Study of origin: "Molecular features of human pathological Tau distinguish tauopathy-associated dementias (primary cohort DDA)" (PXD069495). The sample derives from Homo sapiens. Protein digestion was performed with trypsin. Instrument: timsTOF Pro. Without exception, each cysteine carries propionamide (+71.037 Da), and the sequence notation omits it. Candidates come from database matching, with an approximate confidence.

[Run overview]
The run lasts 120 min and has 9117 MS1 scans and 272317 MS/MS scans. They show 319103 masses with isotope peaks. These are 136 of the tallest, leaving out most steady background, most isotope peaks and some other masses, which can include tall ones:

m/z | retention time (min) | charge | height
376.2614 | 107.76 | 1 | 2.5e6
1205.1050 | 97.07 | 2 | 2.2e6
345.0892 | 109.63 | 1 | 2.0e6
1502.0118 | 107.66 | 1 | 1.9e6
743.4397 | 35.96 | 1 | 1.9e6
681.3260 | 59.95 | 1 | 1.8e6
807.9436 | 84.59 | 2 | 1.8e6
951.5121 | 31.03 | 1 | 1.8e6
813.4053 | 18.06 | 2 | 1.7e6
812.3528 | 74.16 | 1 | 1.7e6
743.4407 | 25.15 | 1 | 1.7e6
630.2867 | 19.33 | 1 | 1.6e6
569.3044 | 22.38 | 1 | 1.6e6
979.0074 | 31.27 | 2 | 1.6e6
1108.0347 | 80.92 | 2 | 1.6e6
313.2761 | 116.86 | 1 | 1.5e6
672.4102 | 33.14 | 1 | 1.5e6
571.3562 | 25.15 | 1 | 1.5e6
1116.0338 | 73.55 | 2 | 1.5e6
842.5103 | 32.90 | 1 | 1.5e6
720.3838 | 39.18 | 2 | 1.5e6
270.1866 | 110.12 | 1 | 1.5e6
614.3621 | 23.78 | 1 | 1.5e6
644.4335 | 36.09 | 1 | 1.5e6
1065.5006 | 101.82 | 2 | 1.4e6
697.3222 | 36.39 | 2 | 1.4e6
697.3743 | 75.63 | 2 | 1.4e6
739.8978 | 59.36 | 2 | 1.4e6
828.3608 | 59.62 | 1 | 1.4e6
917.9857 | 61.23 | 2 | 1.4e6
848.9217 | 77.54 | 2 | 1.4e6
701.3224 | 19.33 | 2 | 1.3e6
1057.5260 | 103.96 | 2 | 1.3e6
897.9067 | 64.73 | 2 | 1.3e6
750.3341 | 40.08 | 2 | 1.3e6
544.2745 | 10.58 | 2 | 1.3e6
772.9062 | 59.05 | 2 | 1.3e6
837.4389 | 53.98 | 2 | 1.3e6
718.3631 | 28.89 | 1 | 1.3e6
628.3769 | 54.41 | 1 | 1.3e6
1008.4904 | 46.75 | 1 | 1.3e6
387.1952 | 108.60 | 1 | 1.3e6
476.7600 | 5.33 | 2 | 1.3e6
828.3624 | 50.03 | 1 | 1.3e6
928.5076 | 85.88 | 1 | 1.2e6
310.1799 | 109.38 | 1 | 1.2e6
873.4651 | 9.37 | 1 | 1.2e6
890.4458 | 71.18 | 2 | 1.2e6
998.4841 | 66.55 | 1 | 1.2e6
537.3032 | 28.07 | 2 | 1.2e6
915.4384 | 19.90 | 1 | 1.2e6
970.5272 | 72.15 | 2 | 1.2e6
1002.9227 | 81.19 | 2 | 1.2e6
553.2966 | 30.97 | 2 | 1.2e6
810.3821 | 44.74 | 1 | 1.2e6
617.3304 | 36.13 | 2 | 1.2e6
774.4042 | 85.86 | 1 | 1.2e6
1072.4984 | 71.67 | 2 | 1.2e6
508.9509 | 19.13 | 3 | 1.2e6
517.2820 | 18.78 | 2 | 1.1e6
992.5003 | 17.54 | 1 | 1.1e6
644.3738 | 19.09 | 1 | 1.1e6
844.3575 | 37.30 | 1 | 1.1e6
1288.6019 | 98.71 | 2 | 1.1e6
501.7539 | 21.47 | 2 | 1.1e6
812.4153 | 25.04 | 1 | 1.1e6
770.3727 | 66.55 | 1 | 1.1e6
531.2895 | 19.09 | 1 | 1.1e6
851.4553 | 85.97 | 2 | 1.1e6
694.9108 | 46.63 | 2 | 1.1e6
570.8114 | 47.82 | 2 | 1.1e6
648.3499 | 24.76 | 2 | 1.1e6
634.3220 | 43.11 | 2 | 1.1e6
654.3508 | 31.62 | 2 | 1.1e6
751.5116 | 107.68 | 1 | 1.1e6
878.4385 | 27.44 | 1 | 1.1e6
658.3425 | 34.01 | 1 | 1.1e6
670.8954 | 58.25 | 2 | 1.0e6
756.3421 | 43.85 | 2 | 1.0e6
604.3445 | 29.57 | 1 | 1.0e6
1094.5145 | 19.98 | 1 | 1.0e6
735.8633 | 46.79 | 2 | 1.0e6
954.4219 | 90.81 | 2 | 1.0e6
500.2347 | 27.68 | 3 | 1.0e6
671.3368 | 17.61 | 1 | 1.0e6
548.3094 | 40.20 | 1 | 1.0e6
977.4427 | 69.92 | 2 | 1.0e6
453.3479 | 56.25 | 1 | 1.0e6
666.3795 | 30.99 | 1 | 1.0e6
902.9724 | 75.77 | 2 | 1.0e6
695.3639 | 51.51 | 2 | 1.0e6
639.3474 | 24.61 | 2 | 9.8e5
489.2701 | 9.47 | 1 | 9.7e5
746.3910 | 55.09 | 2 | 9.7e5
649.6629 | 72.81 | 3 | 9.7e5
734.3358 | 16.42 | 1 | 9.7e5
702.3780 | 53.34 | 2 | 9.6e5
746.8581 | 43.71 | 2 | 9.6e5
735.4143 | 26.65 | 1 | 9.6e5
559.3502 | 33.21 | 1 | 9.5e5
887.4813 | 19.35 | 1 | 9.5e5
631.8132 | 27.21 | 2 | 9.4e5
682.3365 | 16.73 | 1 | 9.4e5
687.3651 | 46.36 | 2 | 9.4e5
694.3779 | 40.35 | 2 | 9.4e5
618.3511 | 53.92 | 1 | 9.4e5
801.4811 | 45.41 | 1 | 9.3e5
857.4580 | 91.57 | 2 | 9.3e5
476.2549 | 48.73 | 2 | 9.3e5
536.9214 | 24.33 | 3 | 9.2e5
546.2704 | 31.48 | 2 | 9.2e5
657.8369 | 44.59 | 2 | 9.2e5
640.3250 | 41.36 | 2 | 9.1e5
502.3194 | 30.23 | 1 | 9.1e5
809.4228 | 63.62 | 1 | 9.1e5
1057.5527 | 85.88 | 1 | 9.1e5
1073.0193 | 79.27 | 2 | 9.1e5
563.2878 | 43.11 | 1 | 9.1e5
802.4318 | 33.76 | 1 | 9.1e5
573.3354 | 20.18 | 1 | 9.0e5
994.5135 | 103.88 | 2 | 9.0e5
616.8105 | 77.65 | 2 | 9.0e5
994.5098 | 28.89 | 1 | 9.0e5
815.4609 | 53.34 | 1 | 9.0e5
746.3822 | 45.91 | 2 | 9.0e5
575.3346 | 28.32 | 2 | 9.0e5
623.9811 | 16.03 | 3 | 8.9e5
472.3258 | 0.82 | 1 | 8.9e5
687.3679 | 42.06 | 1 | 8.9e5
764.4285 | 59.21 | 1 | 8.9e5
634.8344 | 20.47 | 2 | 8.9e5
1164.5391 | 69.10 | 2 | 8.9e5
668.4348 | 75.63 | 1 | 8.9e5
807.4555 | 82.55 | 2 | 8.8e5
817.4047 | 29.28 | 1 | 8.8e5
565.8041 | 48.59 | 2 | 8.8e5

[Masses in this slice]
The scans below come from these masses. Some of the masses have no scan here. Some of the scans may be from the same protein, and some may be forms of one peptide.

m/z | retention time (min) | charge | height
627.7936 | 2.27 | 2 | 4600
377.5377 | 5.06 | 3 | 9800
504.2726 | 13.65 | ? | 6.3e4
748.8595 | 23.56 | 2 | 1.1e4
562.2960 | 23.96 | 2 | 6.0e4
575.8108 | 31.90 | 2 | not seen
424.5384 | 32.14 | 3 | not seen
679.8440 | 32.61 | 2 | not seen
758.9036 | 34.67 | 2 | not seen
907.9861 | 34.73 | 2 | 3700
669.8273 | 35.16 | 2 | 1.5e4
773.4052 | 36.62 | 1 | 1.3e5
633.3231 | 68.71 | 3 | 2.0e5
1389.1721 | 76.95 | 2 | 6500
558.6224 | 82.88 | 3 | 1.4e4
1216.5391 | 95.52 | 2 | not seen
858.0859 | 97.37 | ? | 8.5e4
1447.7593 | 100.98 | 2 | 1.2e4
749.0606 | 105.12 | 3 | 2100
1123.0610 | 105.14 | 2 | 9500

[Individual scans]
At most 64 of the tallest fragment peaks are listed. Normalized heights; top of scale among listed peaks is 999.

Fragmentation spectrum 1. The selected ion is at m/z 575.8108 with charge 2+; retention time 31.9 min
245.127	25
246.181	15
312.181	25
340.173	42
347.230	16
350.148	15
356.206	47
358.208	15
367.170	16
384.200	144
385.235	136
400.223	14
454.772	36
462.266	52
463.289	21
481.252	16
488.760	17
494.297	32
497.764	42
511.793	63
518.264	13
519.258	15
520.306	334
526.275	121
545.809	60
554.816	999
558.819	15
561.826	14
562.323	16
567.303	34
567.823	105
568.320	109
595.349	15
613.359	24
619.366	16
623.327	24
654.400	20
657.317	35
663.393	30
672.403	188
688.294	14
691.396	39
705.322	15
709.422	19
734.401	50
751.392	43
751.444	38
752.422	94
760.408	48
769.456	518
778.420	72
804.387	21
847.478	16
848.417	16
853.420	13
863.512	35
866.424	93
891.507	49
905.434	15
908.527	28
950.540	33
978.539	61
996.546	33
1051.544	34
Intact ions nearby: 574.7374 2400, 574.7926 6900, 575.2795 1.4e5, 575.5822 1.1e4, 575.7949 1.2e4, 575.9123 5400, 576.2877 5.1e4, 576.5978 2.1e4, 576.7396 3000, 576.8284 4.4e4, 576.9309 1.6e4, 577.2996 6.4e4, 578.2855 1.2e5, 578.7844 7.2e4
Interpretation: VGKDQEFTVK
Est. probability: 0.90
Peaks accounted for: y_2 246.18; y_3 347.23; b_4 400.22; y_8-H2O 2+ 488.76; y_4 494.30; y_8 2+ 497.76; y_9 2+ 526.28; p-NH3 2+ 567.30; b_6 657.32; y_6 751.39; b_7 804.39; y_7-H2O 848.42; y_7 866.42; b_8 905.43; y_9 1051.54

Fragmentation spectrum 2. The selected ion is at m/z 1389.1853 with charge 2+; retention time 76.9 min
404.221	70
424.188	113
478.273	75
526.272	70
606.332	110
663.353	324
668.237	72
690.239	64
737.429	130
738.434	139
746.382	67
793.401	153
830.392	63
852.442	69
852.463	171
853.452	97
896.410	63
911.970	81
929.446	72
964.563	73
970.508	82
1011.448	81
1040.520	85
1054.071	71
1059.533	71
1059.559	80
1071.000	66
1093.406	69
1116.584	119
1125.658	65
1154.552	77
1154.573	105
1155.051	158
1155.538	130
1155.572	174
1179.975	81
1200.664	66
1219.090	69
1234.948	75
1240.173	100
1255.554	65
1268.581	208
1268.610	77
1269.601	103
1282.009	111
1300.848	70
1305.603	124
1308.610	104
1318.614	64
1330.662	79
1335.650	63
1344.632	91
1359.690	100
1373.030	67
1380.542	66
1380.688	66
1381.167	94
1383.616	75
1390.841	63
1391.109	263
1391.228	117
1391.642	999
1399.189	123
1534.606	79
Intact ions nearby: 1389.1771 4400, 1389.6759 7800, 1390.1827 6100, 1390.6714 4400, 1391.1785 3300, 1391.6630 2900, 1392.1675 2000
Interpretation: LQVEPAVDTSGVQCYGPGIEGQGVFR
Est. probability: 0.90
Peaks accounted for: y_4 478.27; y_5 606.33; y_6 663.35; b_7 737.43; b_8 852.44; b_10 1040.52; y_10 1059.56; y_11 1116.58; y_22 2+ 1154.55; y_22 2+ isotope 1155.05; y_23 2+ 1219.09; y_24 2+ 1268.61; p-NH3 2+ 1380.69

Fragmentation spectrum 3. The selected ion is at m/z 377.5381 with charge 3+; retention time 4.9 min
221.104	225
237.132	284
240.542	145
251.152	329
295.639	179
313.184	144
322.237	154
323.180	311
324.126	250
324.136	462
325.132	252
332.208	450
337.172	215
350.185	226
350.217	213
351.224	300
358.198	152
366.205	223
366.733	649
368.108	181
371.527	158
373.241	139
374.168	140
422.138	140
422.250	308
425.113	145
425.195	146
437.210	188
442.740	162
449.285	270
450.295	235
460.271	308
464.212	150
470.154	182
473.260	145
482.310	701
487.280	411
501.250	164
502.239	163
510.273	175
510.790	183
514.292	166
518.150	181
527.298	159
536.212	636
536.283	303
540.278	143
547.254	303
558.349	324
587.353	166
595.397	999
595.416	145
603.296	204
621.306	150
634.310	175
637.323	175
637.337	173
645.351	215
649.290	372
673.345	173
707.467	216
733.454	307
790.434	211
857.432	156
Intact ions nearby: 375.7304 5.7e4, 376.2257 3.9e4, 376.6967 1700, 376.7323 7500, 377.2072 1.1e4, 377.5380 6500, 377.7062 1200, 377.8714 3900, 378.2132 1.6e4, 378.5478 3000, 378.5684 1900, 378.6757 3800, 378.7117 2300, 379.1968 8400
Interpretation: not identified

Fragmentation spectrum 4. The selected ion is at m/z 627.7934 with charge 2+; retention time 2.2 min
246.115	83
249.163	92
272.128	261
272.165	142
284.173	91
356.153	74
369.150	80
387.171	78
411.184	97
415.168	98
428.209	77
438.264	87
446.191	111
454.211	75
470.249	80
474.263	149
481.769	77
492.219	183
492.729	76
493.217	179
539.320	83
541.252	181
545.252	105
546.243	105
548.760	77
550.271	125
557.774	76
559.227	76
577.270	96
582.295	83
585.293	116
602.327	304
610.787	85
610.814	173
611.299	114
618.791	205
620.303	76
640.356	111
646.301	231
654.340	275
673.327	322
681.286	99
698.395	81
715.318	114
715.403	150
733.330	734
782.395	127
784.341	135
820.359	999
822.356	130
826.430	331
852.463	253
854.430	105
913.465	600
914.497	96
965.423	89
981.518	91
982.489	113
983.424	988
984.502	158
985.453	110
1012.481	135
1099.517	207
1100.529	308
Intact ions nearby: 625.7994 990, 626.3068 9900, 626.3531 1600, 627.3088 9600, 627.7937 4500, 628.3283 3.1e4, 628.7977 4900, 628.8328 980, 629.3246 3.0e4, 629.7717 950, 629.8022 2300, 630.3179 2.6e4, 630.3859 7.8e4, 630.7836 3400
Interpretation: TGIYSSTSCHK
Est. probability: 0.99
Peaks accounted for: b_3 272.17; y_2 284.17; y_8 2+ 492.22; y_4 545.25; y_9 2+ 548.76; y_10 2+ 577.27; p-H2O 2+ 618.79; y_5 646.30; y_6-H2O 715.32; y_6 733.33; y_7 820.36; y_8-H2O 965.42; y_8 983.42
Probable second peptide in the scan: FQQHIQAQQK (2+, m/z 628.33): b_4 541.25; y_5 602.33; b_5 654.34; b_6 782.40

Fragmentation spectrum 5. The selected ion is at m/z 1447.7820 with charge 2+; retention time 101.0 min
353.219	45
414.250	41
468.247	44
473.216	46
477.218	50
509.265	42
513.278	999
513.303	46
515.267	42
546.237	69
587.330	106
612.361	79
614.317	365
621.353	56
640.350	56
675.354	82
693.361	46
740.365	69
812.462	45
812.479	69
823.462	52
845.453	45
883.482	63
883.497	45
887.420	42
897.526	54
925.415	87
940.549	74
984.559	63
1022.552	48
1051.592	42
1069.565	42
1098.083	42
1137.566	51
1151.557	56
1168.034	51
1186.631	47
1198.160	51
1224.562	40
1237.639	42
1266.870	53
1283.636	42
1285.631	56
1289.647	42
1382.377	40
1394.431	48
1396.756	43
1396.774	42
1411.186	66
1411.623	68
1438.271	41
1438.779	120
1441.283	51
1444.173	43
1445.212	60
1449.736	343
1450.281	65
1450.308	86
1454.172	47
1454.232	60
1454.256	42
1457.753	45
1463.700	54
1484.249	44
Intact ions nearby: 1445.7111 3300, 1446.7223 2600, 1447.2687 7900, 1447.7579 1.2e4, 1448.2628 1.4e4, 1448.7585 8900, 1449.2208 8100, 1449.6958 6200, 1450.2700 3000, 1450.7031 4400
Interpretation: VGSAADIPINISETDLSLLTATVVPPSGR with an M+1 precursor
Est. probability: 0.50
Peaks accounted for: y_5 513.28; b_7 614.32; b_8-H2O 693.36; y_8 812.46; y_9 883.50; y_10 984.56; b_11 1051.59; p-H2O 2+ 1438.27; p-NH3 2+ 1438.78

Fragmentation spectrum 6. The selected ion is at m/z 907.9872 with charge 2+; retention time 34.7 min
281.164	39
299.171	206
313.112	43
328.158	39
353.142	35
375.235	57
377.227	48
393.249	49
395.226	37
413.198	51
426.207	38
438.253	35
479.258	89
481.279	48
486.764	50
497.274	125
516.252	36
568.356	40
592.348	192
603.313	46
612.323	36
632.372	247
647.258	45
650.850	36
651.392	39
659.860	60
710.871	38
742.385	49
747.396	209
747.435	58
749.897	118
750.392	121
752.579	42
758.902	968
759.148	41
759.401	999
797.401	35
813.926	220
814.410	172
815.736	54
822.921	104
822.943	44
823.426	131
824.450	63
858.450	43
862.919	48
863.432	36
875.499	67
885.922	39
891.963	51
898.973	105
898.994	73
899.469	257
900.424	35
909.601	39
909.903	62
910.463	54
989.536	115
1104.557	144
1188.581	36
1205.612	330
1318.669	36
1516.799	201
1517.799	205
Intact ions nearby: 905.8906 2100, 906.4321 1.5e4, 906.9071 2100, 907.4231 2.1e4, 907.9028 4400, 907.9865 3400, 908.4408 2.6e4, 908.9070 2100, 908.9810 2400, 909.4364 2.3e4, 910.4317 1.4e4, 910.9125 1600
Interpretation: VAQPTITDNKDGTVTVR
Est. probability: 0.99
Peaks accounted for: b_3-H2O 281.16; b_3 299.17; y_3 375.24; y_8 2+ 438.25; b_5-H2O 479.26; y_9-NH3 2+ 486.76; b_5 497.27; b_6-H2O 592.35; y_11 2+ 603.31; y_6 632.37; y_12-H2O 2+ 650.85; y_12 2+ 659.86; y_7 747.40; y_14-H2O 2+ 749.90; y_14-NH3 2+ 750.39; y_14 2+ 758.90; y_14 2+ isotope 759.40; y_15-H2O 2+ 813.93; y_15-NH3 2+ 814.41; y_15 2+ 822.92; y_15 2+ isotope 823.43; y_16 2+ 858.45; y_8 875.50; p-H2O 2+ 898.97; p-NH3 2+ 899.47; y_9 989.54; y_10 1104.56; y_11-NH3 1188.58; y_11 1205.61; y_14 1516.80; y_14 isotope 1517.80

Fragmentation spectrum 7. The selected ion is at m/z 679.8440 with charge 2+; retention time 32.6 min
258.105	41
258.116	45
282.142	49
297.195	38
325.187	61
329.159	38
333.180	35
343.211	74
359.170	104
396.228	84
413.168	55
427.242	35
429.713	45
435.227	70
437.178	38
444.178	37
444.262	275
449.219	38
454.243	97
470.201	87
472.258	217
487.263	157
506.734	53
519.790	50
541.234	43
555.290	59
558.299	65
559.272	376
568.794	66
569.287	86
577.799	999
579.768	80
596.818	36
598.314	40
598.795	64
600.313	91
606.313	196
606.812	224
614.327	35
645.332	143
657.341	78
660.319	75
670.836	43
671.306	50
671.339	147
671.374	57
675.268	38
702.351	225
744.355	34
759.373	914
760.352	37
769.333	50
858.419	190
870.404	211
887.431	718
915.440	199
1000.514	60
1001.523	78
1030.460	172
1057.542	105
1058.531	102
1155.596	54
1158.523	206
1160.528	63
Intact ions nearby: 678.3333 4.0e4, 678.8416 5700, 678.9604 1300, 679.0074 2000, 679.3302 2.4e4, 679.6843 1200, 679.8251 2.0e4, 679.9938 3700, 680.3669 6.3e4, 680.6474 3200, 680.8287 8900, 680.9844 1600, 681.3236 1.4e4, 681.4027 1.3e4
Interpretation: FGPGLQGGSAGSPAR
Est. probability: 0.99
Peaks accounted for: int(GPGL) 325.19; y_3 343.21; b_4 359.17; a_5 444.26; b_5-H2O 454.24; b_5 472.26; y_5 487.26; y_6 558.30; y_13-H2O 2+ 568.79; y_13-NH3 2+ 569.29; y_13 2+ 577.80; b_6 600.31; y_14 2+ 606.31; y_14 2+ isotope 606.81; y_7 645.33; b_7 657.34; p-H2O 2+ 670.84; p-NH3 2+ 671.34; y_8 702.35; y_9 759.37; y_10-NH3 870.40; y_10 887.43; y_11 1000.51; y_12 1057.54

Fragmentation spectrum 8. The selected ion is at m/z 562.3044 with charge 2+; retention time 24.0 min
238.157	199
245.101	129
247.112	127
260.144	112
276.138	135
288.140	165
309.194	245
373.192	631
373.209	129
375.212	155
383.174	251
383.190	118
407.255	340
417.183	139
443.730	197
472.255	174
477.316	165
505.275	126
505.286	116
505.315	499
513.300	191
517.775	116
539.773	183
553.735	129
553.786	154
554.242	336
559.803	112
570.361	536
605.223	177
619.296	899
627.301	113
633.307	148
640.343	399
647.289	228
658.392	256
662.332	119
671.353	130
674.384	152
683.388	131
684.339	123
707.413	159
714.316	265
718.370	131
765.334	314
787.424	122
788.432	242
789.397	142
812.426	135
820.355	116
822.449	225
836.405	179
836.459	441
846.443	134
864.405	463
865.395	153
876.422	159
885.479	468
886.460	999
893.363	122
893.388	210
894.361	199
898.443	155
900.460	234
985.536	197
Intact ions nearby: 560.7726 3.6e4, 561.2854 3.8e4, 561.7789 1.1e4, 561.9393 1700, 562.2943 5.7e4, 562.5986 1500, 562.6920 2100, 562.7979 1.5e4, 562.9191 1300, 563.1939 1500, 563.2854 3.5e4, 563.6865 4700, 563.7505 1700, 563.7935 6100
Interpretation: CLEHPNVLK
Est. probability: 0.98
Peaks accounted for: a_2 260.14; b_2 288.14; b_6 2+ 383.17; b_3 417.18; p-NH3 2+ 553.79; b_4 554.24; y_5 570.36; y_6 707.41; b_6 765.33; a_7 836.41; y_7 836.46; b_7 864.41

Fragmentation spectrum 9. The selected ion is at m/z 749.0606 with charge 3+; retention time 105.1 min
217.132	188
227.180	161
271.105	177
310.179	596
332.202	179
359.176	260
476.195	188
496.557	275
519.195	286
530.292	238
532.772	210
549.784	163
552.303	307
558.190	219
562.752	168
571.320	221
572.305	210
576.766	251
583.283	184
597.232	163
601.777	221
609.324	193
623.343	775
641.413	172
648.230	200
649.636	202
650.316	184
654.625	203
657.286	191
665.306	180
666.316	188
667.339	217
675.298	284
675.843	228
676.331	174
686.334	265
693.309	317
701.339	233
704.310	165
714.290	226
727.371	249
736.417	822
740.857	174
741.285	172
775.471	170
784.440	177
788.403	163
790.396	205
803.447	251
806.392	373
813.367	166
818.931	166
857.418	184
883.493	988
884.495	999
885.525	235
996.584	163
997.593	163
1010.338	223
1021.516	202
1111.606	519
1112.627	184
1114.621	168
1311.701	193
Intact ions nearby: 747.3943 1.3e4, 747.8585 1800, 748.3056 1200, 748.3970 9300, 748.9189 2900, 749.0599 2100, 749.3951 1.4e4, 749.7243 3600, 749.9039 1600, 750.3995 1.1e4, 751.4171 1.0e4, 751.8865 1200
Interpretation: SSLFEELQSLDIFLAELYK
Est. probability: 0.99
Peaks accounted for: y_2 310.18; y_4 552.30; y_5 623.34; b_6-H2O 675.30; b_6 693.31; y_6 736.42; b_7 806.39; y_7 883.49; y_7 isotope 884.50; y_8 996.58; y_8 isotope 997.59; y_9 1111.61; y_11 1311.70

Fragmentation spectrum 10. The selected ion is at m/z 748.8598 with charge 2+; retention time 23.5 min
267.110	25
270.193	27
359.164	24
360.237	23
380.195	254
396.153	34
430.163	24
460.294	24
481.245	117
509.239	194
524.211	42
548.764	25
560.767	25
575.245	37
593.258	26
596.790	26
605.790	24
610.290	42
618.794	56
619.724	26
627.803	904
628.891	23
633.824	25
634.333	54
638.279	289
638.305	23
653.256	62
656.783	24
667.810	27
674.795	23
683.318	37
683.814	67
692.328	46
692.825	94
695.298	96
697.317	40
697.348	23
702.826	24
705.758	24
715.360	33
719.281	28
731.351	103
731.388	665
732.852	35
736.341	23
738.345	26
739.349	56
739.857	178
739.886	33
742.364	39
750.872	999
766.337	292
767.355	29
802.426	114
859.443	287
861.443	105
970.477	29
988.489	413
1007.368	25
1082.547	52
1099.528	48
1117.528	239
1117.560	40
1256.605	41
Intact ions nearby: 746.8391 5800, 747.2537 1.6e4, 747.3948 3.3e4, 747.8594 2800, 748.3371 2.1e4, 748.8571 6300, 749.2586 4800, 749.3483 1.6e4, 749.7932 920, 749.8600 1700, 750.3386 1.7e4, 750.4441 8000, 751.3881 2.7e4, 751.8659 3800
Interpretation: LEHEEGAPCTAIR
Est. probability: 0.99
Peaks accounted for: int(EH) 267.11; y_2-H2O 270.19; b_3 380.20; int(EHE) 396.15; y_4 460.29; b_4 509.24; y_11-H2O 2+ 618.79; y_11 2+ 627.80; y_5 634.33; b_5 638.28; y_12-H2O 2+ 683.32; y_12-NH3 2+ 683.81; y_12 2+ 692.33; b_6 695.30; y_6 731.39; a_7 738.35; p-H2O 2+ 739.86; b_7 766.34; y_7 802.43; y_8 859.44; y_9-H2O 970.48; y_9 988.49; y_10-H2O 1099.53; y_10 1117.53

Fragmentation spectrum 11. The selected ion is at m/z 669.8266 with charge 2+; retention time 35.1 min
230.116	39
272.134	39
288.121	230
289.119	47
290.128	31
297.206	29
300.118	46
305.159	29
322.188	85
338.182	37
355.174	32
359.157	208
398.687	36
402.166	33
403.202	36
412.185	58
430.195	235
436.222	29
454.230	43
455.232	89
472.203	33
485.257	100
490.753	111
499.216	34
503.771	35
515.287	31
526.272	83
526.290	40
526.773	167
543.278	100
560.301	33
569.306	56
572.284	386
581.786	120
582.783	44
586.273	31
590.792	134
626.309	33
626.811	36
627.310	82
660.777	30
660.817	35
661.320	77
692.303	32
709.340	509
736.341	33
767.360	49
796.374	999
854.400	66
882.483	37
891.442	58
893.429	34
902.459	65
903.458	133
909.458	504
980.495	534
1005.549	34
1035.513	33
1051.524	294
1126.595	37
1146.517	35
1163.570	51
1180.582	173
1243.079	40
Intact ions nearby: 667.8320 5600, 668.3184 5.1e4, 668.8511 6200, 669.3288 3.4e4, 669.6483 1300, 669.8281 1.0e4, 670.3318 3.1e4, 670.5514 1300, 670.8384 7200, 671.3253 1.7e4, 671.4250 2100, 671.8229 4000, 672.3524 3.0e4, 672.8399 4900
Interpretation: SAEAALSHSYFR
Est. probability: 0.99
Peaks accounted for: b_3 288.12; y_2-NH3 305.16; y_2 322.19; int(LSH) 338.18; b_4 359.16; y_6 2+ 398.69; b_5-H2O 412.19; b_5 430.20; y_7 2+ 455.23; y_3 485.26; y_8 2+ 490.75; a_6 515.29; y_9 2+ 526.27; b_6 543.28; y_4 572.28; y_10-H2O 2+ 581.79; y_10 2+ 590.79; y_11 2+ 626.31; y_11 2+ isotope 626.81; p-H2O 2+ 660.82; p-NH3 2+ 661.32; y_5 709.34; b_8 767.36; y_6 796.37; b_9 854.40; y_7-H2O 891.44; y_7 909.46; y_8 980.50; y_9 1051.52; b_11-H2O 1146.52; y_10 1180.58

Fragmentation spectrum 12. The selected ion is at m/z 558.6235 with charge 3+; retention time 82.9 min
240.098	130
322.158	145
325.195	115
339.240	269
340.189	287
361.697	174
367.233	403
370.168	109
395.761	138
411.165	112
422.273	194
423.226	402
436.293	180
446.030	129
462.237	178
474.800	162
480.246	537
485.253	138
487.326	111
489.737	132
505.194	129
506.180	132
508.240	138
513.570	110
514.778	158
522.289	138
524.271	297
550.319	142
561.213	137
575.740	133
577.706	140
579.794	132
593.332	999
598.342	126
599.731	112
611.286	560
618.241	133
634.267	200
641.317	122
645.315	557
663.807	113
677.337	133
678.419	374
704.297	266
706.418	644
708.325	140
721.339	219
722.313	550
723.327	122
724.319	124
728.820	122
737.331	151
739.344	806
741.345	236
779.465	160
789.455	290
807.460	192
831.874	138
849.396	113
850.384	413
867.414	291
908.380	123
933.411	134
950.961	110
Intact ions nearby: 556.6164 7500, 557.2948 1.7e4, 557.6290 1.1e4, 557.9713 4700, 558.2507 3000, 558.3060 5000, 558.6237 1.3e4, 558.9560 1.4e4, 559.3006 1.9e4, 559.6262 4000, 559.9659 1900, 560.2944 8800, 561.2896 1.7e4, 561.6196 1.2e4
Interpretation: no reliable match

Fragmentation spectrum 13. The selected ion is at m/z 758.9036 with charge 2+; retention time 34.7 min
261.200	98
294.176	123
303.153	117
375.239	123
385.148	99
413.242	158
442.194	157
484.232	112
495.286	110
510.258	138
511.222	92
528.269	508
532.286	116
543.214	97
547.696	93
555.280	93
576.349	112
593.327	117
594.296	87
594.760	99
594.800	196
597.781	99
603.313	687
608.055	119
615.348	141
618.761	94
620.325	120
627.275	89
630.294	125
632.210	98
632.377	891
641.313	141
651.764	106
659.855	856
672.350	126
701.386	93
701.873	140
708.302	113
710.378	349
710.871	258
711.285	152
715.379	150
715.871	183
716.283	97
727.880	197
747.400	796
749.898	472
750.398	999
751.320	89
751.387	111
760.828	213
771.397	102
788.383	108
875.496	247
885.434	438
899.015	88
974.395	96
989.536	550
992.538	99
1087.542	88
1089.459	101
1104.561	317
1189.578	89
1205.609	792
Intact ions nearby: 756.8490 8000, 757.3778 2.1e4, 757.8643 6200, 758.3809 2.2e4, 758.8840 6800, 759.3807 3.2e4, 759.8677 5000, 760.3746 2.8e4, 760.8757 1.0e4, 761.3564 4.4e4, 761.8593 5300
Against scan 6, this peptide measures about 298.17 Da lighter. The peaks in common include scan 6's y_6, y_7, y_8, y_9, y_10, y_11, y_11 2+ and y_12 2+.
Interpretation: PTITDNKDGTVTVR
Est. probability: 0.99
Peaks accounted for: y_3 375.24; b_4 413.24; b_5-H2O 510.26; b_5 528.27; y_11-NH3 2+ 594.80; y_11 2+ 603.31; y_6-NH3 615.35; y_6 632.38; y_12 2+ 659.86; y_13-NH3 2+ 701.87; y_13 2+ 710.38; y_7 747.40; p-H2O 2+ 749.90; p-NH3 2+ 750.40; y_8 875.50; b_8 885.43; y_9 989.54; y_10-NH3 1087.54; y_10 1104.56; y_11 1205.61

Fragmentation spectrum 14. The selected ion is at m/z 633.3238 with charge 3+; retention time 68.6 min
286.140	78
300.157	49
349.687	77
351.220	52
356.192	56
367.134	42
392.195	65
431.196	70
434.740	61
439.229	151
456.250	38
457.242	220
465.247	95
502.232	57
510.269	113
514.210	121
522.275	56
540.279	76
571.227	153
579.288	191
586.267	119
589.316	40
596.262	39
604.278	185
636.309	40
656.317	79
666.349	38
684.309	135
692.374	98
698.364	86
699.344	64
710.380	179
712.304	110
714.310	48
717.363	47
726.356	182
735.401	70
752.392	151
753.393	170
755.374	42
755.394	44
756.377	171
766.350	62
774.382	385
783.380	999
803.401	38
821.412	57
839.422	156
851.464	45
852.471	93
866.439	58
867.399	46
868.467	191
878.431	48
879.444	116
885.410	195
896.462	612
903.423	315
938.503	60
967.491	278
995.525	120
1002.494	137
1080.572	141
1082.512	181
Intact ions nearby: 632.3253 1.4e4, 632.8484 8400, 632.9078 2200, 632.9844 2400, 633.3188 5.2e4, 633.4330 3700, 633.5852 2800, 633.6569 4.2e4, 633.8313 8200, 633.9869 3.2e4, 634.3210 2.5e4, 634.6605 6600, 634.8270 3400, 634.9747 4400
Interpretation: VAPFPFEDVYTGLCIR
Est. probability: 0.50
Peaks accounted for: y_7-NH3 879.44; b_8-H2O 885.41; y_7 896.46; b_8 903.42; y_8 995.53; b_9 1002.49
Probable second peptide in the scan: LALDVEIATYR (2+, m/z 632.35): y_3 439.23; y_4 510.27; y_6 752.39; y_7 851.46

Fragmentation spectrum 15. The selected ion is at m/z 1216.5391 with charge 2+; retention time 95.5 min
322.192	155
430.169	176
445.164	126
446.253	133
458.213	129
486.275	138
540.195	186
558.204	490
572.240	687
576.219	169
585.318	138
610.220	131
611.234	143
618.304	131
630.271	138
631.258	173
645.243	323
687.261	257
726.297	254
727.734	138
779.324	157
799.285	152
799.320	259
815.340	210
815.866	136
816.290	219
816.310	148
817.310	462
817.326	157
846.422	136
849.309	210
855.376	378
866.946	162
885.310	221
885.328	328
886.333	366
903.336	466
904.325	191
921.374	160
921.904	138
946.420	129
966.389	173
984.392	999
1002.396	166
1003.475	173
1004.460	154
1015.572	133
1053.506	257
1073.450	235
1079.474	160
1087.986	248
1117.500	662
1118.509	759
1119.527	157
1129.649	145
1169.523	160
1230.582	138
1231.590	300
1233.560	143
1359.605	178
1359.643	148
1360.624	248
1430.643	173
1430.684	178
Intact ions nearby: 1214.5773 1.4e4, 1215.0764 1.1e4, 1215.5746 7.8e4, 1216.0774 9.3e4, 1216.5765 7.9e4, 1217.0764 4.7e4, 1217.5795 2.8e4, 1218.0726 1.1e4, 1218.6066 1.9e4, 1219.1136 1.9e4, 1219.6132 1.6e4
Interpretation: no reliable match

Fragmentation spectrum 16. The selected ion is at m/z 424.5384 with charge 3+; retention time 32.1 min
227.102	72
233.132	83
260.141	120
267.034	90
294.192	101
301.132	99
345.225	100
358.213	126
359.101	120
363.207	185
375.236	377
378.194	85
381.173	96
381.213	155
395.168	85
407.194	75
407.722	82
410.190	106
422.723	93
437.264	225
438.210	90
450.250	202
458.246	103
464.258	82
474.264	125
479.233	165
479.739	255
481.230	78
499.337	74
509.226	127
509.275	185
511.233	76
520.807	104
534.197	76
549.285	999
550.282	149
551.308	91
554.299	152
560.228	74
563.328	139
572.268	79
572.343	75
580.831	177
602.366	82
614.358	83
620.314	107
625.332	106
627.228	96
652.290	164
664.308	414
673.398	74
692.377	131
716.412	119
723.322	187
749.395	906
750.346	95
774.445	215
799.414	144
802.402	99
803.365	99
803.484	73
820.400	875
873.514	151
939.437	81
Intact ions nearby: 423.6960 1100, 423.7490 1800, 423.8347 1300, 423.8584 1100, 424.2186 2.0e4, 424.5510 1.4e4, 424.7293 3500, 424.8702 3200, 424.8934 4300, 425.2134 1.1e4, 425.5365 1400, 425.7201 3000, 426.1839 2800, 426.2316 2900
Interpretation: AGWHGVDCSIR
Est. probability: 0.99
Peaks accounted for: y_3-NH3 358.21; y_3 375.24; y_8 2+ 479.23; a_5 481.23; b_5 509.23; y_4 549.29; y_9 2+ 572.27; y_5 664.31; b_7 723.32; y_7 820.40

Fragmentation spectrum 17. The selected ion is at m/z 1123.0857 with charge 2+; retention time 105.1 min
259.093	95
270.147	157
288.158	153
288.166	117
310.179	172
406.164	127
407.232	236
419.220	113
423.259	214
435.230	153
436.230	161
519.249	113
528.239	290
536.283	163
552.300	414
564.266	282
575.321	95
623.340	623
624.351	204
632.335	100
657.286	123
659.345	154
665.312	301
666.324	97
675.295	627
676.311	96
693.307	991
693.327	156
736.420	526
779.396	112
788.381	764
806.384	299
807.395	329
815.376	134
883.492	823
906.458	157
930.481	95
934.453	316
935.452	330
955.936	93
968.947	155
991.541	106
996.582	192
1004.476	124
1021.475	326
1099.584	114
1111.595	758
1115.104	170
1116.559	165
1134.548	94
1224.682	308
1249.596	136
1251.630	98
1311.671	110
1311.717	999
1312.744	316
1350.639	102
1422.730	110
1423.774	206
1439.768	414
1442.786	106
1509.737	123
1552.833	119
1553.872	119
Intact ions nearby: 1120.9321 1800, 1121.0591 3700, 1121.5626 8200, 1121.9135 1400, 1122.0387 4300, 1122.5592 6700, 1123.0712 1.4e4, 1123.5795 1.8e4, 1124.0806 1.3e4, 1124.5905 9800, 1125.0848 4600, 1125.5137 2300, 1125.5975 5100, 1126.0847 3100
Same neutral mass as scan 9, in a different charge state and at about the same time. The peaks in common include that scan's y_2, y_4, y_5, y_6, y_7, y_8, y_9 and y_11.
Interpretation: SSLFEELQSLDIFLAELYK
Est. probability: 0.99
Peaks accounted for: int(EE) 259.09; b_3-H2O 270.15; b_3 288.16; y_2 310.18; y_3 423.26; b_4 435.23; y_4 552.30; b_5 564.27; y_5 623.34; a_6 665.31; b_6-H2O 675.30; b_6 693.31; y_6 736.42; b_7-H2O 788.38; b_7 806.38; y_7 883.49; a_8 906.46; b_8 934.45; b_8 isotope 935.45; y_8 996.58; b_9-NH3 1004.48; b_9 1021.48; y_9 1111.60; b_10-H2O 1116.56; b_10 1134.55; y_10 1224.68; b_11 1249.60; y_11 1311.72; y_12-NH3 1422.73; y_12 1439.77; b_13 1509.74; y_13 1552.83

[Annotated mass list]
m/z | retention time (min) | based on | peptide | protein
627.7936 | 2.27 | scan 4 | TGIYSSTSCHK | CTSH
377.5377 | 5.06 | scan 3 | unknown | -
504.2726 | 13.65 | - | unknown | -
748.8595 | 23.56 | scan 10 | LEHEEGAPCTAIR | CDK18 (or a close relative)
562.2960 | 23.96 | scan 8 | CLEHPNVLK | LIMK1
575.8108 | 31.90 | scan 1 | VGKDQEFTVK | FLNA
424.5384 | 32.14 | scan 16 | AGWHGVDCSIR | MEGF10
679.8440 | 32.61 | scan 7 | FGPGLQGGSAGSPAR | FLNA
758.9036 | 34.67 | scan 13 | PTITDNKDGTVTVR | FLNA
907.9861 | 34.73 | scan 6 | VAQPTITDNKDGTVTVR | FLNA
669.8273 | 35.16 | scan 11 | SAEAALSHSYFR | CDK18
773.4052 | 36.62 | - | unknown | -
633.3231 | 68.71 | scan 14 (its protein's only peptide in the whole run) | VAPFPFEDVYTGLCIR (uncertain) | B3GNT8, if the peptide is right (rests on one peptide)
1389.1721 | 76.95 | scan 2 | LQVEPAVDTSGVQCYGPGIEGQGVFR | FLNA
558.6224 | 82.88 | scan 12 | unknown | -
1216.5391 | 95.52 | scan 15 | unknown | -
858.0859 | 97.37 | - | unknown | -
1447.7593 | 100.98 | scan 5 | VGSAADIPINISETDLSLLTATVVPPSGR with an M+1 precursor (uncertain) | FLNA, if the peptide is right
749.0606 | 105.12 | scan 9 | SSLFEELQSLDIFLAELYK | NT5C2
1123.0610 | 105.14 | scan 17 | SSLFEELQSLDIFLAELYK | NT5C2

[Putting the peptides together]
- Scans 1, 2, 6, 7 and 13: 5 peptides of Filamin-A (FLNA, P21333). These scans cover residues 985-994, 1073-1087, 1247-1272 and 1815-1831 of its 2647 residues. Scan 5 may belong here too.
- Scans 10 and 11: 2 peptides of Cyclin-dependent kinase 18 (CDK18, Q07002). These scans cover residues 177-189 and 415-426 of its 474 residues. 1 of the peptides could also come from a close relative.